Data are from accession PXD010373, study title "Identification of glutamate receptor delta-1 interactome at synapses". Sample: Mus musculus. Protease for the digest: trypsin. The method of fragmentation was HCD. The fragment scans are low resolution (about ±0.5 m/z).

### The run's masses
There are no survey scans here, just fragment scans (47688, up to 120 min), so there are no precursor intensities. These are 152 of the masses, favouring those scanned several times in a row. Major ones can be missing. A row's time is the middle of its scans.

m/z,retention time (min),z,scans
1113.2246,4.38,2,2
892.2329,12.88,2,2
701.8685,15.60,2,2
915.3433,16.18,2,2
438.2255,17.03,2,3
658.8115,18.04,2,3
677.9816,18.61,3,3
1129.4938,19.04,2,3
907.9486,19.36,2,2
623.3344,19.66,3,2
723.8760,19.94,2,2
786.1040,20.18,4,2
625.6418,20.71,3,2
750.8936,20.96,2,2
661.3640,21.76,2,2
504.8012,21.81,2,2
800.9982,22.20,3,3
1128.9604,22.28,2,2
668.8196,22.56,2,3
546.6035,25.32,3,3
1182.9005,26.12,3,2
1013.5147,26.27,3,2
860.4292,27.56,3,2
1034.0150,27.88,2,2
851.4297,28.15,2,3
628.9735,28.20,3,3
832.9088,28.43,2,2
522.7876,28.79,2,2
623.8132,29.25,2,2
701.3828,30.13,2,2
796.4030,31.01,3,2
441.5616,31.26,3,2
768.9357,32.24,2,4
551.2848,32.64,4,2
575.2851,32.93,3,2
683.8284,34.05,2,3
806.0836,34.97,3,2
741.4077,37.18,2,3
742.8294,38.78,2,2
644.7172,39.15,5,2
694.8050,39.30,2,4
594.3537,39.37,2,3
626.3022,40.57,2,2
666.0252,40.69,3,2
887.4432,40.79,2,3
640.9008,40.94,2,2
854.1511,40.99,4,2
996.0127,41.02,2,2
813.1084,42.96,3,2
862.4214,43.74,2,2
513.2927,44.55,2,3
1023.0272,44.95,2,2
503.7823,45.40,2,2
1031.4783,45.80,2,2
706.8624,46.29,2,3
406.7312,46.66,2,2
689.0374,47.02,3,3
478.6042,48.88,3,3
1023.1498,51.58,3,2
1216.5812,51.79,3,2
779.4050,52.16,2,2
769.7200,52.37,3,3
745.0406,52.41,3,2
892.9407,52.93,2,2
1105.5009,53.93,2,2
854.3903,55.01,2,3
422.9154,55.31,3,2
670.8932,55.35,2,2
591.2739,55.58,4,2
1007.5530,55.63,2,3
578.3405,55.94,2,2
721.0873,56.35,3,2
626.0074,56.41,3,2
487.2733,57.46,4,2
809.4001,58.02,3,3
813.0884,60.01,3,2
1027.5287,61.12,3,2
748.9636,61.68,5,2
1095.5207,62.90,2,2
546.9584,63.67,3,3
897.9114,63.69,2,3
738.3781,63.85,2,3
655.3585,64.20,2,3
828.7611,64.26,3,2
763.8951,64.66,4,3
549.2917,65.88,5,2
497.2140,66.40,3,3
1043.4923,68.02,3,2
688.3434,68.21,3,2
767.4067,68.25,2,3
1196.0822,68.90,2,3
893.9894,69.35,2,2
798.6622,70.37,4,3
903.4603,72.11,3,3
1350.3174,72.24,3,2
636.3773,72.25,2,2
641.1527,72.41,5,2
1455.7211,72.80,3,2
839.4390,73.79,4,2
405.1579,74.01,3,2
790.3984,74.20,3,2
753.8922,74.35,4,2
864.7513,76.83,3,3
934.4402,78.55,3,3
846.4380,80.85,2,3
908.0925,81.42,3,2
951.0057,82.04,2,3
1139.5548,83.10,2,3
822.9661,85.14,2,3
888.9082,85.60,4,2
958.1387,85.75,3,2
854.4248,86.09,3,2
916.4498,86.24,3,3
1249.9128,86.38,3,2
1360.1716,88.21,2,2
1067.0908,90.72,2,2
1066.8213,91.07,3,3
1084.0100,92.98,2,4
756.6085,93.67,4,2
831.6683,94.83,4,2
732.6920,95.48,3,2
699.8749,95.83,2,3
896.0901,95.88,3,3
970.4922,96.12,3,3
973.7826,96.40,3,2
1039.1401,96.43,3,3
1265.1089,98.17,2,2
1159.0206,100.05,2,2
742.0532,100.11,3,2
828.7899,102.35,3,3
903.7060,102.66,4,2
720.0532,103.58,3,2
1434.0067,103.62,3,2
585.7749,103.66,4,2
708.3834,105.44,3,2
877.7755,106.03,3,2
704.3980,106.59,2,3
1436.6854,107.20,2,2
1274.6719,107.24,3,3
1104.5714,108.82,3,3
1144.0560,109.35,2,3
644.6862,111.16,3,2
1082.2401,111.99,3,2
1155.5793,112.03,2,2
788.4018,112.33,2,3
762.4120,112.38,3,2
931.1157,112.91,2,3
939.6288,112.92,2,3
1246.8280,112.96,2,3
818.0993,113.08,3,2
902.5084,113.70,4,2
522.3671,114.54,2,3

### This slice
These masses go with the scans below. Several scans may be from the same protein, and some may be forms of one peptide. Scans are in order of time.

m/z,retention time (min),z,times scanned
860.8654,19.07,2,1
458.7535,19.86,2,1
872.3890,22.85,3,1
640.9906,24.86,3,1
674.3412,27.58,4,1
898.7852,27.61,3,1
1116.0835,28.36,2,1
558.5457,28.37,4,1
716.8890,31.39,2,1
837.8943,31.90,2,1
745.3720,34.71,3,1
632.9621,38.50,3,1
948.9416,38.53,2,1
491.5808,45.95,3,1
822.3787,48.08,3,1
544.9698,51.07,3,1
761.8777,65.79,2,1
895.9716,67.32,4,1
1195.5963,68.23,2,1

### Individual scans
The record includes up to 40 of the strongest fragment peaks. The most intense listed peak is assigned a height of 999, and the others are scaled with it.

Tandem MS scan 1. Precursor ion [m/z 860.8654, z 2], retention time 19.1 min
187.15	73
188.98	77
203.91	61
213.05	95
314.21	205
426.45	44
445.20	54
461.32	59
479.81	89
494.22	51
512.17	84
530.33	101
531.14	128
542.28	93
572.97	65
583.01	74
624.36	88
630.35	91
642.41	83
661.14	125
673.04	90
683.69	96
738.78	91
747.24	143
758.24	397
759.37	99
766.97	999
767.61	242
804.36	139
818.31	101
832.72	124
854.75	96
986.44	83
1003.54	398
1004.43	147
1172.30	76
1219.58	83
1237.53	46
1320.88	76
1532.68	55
Peptide candidates: {"GMPDTSEPSNYHNSGK": "very likely"}
Peak annotations: y2 203.91; y5 542.28; y9 1003.54; y11 1219.58; y12^2 661.14; y14 1532.68; y14^2 766.97; y15^2 832.72; b2 188.98; y2-NH3 187.15; y9-NH3 986.44; y14-H2O^2 758.24; y9+i 1004.43

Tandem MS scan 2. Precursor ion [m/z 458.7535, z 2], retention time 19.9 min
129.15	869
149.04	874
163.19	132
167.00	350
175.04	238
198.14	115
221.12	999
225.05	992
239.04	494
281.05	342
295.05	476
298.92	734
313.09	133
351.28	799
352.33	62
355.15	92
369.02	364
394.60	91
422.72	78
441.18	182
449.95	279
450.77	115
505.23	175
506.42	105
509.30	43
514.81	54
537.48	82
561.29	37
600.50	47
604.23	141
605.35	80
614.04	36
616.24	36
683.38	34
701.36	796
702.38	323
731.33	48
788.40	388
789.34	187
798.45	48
Peptide candidates: {"KSPVGSWR": "near certain"}
Peak annotations: y1 175.04; y4 505.23; y5 604.23; y6 701.36; y6^2 351.28; y7 788.40; y7^2 394.60; b3 313.09; y6-H2O 683.38; b2-H2O 198.14; b3-H2O 295.05; precursor-H2O^2 449.95; y6+i 702.38; y7+i 789.34

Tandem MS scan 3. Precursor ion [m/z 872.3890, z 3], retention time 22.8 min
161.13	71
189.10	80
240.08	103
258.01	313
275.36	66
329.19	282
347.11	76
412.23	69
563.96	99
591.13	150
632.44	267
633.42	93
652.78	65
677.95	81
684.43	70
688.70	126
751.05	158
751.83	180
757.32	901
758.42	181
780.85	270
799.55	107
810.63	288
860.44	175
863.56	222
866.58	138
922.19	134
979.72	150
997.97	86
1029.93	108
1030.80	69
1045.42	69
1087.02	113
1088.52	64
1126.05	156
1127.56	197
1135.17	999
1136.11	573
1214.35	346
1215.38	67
Peptide candidates: {"STSAPLTDSEKSDDHGSFPEDHAGK": "very likely"}
Peak annotations: y3 275.36; y4 412.23; y11^2 591.13; y17^2 922.19; y18^2 979.72; y19^2 1029.93; y21^2 1135.17; y21^3 757.32; y22^3 780.85; y23^2 1214.35; b2 189.10; b4 347.11; b9 860.44; b20^2 1045.42; y21-H2O^2 1126.05; a2 161.13; b3-H2O or y3-NH3 258.01; precursor-H2O^3 866.58

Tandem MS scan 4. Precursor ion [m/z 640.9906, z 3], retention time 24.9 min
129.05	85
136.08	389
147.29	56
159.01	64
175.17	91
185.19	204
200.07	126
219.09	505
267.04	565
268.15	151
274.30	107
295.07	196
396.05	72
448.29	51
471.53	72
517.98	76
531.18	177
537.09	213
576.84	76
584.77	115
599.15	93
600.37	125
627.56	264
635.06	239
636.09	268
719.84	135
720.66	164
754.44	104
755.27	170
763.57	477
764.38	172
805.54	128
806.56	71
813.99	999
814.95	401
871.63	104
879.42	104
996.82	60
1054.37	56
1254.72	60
Peptide candidates: {"YMTSGQGSLTLNHKEVR": "near certain"}
Peak annotations: y1 175.17; y2 274.30; y4 531.18; y7^2 448.29; y10^2 599.15; y13^2 719.84; y14^2 763.57; y15^2 813.99; y16^2 879.42; b2 295.07; b3 396.05; y14-H2O^2 754.44; y15-H2O^3 537.09; a2 267.04; y11^2 or b12^2 627.56; precursor-H2O^3 635.06; immonium Y 136.08

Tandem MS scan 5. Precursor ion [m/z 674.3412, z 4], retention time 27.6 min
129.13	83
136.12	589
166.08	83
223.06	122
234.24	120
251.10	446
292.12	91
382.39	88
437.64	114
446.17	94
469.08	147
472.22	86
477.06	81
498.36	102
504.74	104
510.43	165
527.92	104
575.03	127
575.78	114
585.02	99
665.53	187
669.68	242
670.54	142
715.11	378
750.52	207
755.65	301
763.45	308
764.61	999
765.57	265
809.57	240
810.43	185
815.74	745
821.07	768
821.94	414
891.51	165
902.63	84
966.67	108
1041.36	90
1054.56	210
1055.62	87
Peptide candidates: {"LHHTQNLERDPSVLYQYQTHSK": "very likely"}
Peak annotations: y2 234.24; y4 472.22; y6 763.45; y6^2 382.39; y7 891.51; y8 1054.56; y8^2 527.92; y14^3 575.03; y20^3 815.74; b2 251.10; b12^2 715.11; b12^3 477.06; b13^2 764.61; b14^2 821.07; b15^2 902.63; b16^2 966.67; y1-H2O 129.13; b13-H2O^2 755.65; immonium Y 136.12; y8+i 1055.62

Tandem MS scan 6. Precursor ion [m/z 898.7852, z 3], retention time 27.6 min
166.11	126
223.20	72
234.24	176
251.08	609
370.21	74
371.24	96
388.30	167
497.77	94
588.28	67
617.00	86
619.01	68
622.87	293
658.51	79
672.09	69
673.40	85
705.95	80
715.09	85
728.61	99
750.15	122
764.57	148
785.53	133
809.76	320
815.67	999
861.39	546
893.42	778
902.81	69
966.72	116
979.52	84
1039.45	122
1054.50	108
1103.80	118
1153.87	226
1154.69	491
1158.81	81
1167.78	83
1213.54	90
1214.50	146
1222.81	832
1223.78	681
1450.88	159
The same neutral mass as scan 5, in a different charge state and at about the same time. Shared peaks include scan 5's b2, b12^2, b13^2, b15^2, b16^2, y2, y8 and y20^3.
Peptide candidates: {"LHHTQNLERDPSVLYQYQTHSK": "near certain"}
Peak annotations: y2 234.24; y3 371.24; y8 1054.50; y9 1167.78; y12 1450.88; y18^2 1103.80; y20^2 1222.81; y20^3 815.67; b2 251.08; b3 388.30; b10^2 622.87; b12^2 715.09; b13^2 764.57; b15^2 902.81; b16^2 966.72; b3-H2O 370.21; b12-H2O^2 705.95; a2 223.20; y14^2 or y21^3 861.39; b19-H2O^2 or y19^2 1153.87

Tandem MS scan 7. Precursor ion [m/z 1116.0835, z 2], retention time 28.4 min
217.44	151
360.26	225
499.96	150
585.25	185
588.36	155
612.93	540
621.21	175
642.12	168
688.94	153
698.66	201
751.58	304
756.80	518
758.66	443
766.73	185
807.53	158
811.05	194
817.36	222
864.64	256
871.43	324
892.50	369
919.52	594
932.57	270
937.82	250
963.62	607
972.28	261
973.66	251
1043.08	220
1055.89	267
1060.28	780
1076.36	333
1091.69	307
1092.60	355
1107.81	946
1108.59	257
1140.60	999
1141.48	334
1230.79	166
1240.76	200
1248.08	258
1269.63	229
Peptide candidates: {"INHSNNAIVKPPEMTPQAAAK": "very likely"}
Peak annotations: y4 360.26; y6 585.25; y8 817.36; y11 1140.60; b7 751.58; b8 864.64; b9 963.62; b10 1091.69; b18^2 972.28; b20^2 1043.08; y11+i 1141.48

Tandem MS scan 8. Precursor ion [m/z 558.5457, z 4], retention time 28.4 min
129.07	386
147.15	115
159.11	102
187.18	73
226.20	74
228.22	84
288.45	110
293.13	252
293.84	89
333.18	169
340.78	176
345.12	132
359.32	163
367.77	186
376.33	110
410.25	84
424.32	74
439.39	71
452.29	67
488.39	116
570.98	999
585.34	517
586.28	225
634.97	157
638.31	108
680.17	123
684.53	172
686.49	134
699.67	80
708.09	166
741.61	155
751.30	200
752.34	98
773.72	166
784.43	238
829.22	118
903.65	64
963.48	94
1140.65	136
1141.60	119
Same neutral mass as scan 7, at another charge and at about the same time. Shared peaks include scan 7's b7, b9, y6 and y11.
Peptide candidates: {"INHSNNAIVKPPEMTPQAAAK": "near certain"}
Peak annotations: y1 147.15; y5 488.39; y6 585.34; y6^2 293.13; y7 686.49; y11 1140.65; y11^2 570.98; y13^2 684.53; b2 228.22; b4 452.29; b6 680.17; b6^2 340.78; b7 751.30; b7^2 376.33; b9 963.48; b13^2 708.09; b14^2 773.72; y1-H2O 129.07; y6+i 586.28; b7+i 752.34; y11+i 1141.60

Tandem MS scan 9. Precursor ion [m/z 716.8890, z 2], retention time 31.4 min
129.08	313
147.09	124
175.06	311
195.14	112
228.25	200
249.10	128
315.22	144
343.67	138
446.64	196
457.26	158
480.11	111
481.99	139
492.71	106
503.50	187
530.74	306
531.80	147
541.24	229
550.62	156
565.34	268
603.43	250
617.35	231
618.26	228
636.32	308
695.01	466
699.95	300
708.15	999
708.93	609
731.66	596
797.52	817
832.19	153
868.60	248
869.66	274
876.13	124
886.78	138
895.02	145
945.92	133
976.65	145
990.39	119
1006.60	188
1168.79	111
Peptide candidates: {"VQSLHAPPPSMIR": "near certain"}
Peak annotations: y1 175.06; y5 603.43; y7 797.52; y8 868.60; y9^2 503.50; b2 228.25; b3 315.22; b5 565.34; b6 636.32; precursor-H2O^2 708.15

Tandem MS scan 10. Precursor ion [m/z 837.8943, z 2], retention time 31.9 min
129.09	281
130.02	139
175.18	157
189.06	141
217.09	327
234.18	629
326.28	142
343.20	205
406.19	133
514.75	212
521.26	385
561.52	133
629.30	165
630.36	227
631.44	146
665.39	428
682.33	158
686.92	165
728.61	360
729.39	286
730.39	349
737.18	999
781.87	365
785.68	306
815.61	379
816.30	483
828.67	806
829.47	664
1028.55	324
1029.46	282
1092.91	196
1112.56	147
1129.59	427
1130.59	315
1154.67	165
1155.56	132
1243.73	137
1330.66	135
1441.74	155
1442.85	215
Peptide candidates: {"SEESLTSLHAVDGDSK": "near certain"}
Peak annotations: y2 234.18; y4 406.19; y5 521.26; y10 1028.55; y10^2 514.75; y11 1129.59; y13^2 665.39; b2 217.09; b11 1154.67; y1-H2O 129.09; y11-NH3 1112.56; b6-H2O 629.30; a2 189.06; b14 or y14-NH3 1441.74; precursor-H2O^2 828.67; y11+i 1130.59; b11+i 1155.56

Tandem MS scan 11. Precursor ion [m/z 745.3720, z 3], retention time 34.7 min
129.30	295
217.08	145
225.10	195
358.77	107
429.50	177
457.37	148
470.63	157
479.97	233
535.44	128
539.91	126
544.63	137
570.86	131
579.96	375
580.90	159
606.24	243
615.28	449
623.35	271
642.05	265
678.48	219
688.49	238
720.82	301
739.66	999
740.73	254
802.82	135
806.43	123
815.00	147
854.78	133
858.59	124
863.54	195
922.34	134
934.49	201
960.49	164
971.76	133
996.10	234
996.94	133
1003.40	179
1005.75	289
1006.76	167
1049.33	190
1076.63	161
Peptide candidates: {"HSDVALPHTEAAAAVSAETTAGK": "near certain"}
Peak annotations: y9 863.54; y10 934.49; y12 1076.63; y21^2 1005.75; y22^2 1049.33; b2 225.10; b6 623.35; b8^2 429.50; b9^2 479.97; b11^2 579.96; b12^2 615.28; b17^2 815.00; b11-H2O^2 570.86; b13-H2O^2 642.05; b20-H2O^2 971.76; y6 or b12-H2O^2 606.24; precursor-H2O^3 739.66

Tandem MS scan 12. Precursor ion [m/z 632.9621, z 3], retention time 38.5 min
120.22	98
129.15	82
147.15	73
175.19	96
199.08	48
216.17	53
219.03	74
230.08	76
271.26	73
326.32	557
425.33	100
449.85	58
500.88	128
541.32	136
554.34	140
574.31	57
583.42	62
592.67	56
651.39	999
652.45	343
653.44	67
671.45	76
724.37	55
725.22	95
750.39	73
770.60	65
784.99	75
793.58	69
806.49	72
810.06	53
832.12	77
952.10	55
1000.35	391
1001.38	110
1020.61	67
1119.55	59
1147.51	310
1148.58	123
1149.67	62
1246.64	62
Peptide candidates: {"SSIHSEEDDFVPELHR": "near certain"}
Peak annotations: y1 175.19; y3 425.33; y4 554.34; y5 651.39; y5^2 326.32; y6 750.39; b9 1000.35; b9^2 500.88; b10 1147.51; b10^2 574.31; b11 1246.64; b14^2 793.58; a2 147.15; immonium F 120.22; y5+i 652.45; b9+i 1001.38; b10+i 1148.58

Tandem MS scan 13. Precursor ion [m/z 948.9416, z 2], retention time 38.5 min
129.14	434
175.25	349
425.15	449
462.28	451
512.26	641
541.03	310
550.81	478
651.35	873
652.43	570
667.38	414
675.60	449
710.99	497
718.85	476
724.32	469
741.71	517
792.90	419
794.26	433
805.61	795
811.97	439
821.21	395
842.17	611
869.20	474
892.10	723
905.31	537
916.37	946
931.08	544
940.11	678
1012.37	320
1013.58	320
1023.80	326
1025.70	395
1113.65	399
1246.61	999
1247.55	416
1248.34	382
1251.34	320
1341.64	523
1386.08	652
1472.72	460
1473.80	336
Peptide candidates: {"SSIHSEEDDFVPELHR": "near certain"}
Peak annotations: y5 651.35; y8 1012.37; y12 1472.72; y13^2 805.61; b5 512.26; b11 1246.61; y1 or b2 175.25; b4 or y3 425.15; precursor-H2O^2 940.11; b11+i 1247.55; y12+i 1473.80

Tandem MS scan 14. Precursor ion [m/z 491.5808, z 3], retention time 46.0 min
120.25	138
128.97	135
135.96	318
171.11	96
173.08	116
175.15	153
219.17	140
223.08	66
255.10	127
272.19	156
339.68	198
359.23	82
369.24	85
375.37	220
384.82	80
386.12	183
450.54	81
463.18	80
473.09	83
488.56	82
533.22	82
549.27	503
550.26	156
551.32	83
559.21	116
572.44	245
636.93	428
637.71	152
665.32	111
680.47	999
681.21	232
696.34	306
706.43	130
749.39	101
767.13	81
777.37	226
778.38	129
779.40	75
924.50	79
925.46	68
Peptide candidates: {"LSSRDFAFYNPR": "near certain"}
Peak annotations: y1 175.15; y2 272.19; y3 386.12; y4 549.27; y5 696.34; y10^2 636.93; y11^2 680.47; b4^2 223.08; b5 559.21; b6 706.43; b7 777.37; b8 924.50; b8^2 463.18; y2-NH3 255.10; y3-NH3 369.24; a2 173.08; immonium Y 135.96; y4+i 550.26; b7+i 778.38

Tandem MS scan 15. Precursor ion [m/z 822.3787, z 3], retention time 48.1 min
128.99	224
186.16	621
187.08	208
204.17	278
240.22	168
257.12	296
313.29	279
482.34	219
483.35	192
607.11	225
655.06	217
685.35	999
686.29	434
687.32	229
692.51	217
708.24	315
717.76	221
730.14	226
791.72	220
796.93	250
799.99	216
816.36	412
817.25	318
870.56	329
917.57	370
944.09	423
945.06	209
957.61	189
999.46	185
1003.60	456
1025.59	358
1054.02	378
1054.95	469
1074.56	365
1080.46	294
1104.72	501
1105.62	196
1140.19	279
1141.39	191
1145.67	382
Peptide candidates: {"ANATGYFSGNDHNVVTMPPTADGK selected as M+1": "very likely"}
Peak annotations: y2 204.17; y7 685.35; y8 816.36; y9 917.57; y17^2 870.56; y18^2 944.09; y19^2 1025.59; y20^2 1054.02; y21^2 1104.72; y22^2 1140.19; b3 257.12; y10-NH3 999.46; b11-H2O 1080.46; b2 or y2-H2O 186.16; y7+i 686.29

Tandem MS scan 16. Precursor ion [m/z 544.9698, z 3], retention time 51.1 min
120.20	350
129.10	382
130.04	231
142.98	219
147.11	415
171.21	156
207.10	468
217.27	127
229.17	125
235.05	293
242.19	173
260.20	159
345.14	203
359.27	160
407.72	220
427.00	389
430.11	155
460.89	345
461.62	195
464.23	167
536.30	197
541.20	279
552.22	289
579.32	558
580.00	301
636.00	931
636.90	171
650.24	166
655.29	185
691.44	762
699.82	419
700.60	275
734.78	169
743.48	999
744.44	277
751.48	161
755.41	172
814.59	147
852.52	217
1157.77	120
Peptide candidates: {"FSQLTELPRSDVLK": "near certain"}
Peak annotations: y1 147.11; y2 260.20; y3 359.27; y7 814.59; y7^2 407.72; y8^2 464.23; y10 1157.77; y10^2 579.32; y11^2 636.00; y12^2 699.82; y13^2 743.48; b2 235.05; y1-H2O 129.10; y2-H2O 242.19; b3-H2O 345.14; a2 207.10; immonium F 120.20

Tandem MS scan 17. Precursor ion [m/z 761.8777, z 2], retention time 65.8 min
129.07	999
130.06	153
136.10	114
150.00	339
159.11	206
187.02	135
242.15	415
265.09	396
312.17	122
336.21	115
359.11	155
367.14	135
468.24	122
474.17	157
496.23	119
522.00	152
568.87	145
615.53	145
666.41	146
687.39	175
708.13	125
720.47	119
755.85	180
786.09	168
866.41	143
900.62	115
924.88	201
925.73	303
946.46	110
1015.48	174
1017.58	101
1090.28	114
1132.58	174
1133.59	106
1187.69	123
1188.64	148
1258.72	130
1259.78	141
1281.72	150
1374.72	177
Peptide candidates: {"LKPLTLAYDGDADM": "near certain"}
Peak annotations: y1 150.00; y2 265.09; y3 336.21; y7 786.09; y12 1281.72; b2 242.15; b6 666.41; b8 900.62; b9 1015.48; b11 1187.69; b12 1258.72; b13^2 687.39; b7-NH3 720.47; immonium Y 136.10

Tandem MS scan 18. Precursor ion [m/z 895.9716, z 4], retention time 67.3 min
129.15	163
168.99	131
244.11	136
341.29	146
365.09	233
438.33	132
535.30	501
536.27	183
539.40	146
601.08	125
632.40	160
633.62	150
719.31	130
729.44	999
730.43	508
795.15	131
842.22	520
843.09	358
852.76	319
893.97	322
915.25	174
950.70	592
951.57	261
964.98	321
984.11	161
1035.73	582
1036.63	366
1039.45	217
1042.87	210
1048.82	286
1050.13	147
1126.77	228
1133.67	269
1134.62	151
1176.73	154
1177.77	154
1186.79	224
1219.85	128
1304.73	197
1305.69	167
Peptide candidates: {"AVPSGQSQTGAVTHDPPQDPVPVSSVSLIPPPPPPK": "very likely"}
Peak annotations: y2 244.11; y3 341.29; y4 438.33; y5 535.30; y6 632.40; y7 729.44; y8 842.22; b15^2 719.31; b21^2 1035.73; b23^2 1133.67; y1-H2O 129.15; b27-H2O^2 or b14-NH3 1304.73; y5+i 536.27; y7+i 730.43; y8+i 843.09

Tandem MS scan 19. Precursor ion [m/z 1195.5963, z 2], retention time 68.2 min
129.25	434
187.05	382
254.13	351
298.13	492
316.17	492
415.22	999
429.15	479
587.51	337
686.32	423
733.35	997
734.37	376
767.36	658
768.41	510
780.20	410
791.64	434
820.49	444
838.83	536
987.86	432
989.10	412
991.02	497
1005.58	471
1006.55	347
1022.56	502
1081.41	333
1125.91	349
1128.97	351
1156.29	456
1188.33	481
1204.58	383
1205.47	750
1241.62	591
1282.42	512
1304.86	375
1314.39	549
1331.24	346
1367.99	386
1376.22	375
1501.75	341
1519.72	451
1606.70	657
Peptide candidates: {"VSEVIGTVSNTVAQNASPTSWDK": "very likely"}
Peak annotations: y6 733.35; y7 820.49; y9 1005.58; y11 1204.58; b2 187.05; b3 316.17; b4 415.22; b7 686.32; b3-H2O 298.13; b8-H2O 767.36; y6+i 734.37; y9+i 1006.55

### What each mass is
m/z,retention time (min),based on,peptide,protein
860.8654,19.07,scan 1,GMPDTSEPSNYHNSGK,Arhgap32
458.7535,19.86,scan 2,KSPVGSWR,Arhgap32
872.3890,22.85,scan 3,STSAPLTDSEKSDDHGSFPEDHAGK,Arhgap32
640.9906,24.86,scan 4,YMTSGQGSLTLNHKEVR,Arhgap32
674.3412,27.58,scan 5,LHHTQNLERDPSVLYQYQTHSK,Arhgap32
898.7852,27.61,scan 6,LHHTQNLERDPSVLYQYQTHSK,Arhgap32
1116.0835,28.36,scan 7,INHSNNAIVKPPEMTPQAAAK,Srek1
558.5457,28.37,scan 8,INHSNNAIVKPPEMTPQAAAK,Srek1
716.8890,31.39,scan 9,VQSLHAPPPSMIR,Arhgap32
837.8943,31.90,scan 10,SEESLTSLHAVDGDSK,Arhgap32
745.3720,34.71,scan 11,HSDVALPHTEAAAAVSAETTAGK,Rims1
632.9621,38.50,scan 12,SSIHSEEDDFVPELHR,Arhgap32
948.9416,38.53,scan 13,SSIHSEEDDFVPELHR,Arhgap32
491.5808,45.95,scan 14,LSSRDFAFYNPR,Arhgap32
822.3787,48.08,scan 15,ANATGYFSGNDHNVVTMPPTADGK selected as M+1,Arhgap32
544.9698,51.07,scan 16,FSQLTELPRSDVLK,Arhgap32
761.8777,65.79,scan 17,LKPLTLAYDGDADM,Thsd7a
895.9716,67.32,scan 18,AVPSGQSQTGAVTHDPPQDPVPVSSVSLIPPPPPPK,Arhgap32
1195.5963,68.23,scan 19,VSEVIGTVSNTVAQNASPTSWDK,Arhgap32

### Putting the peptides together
- Scans 1, 2, 3, 4, 5, 6, 9, 10, 12, 13, 14, 15, 16, 18 and 19: 13 peptides of Rho GTPase-activating protein 32 (Arhgap32, Q811P8). These scans cover residues 43-58, 192-205, 654-661, 706-721, 919-941, 1004-1039, 1168-1192, 1586-1598, 1687-1698, 1716-1739, 1913-1945 and 1993-2014 of its 2089 residues.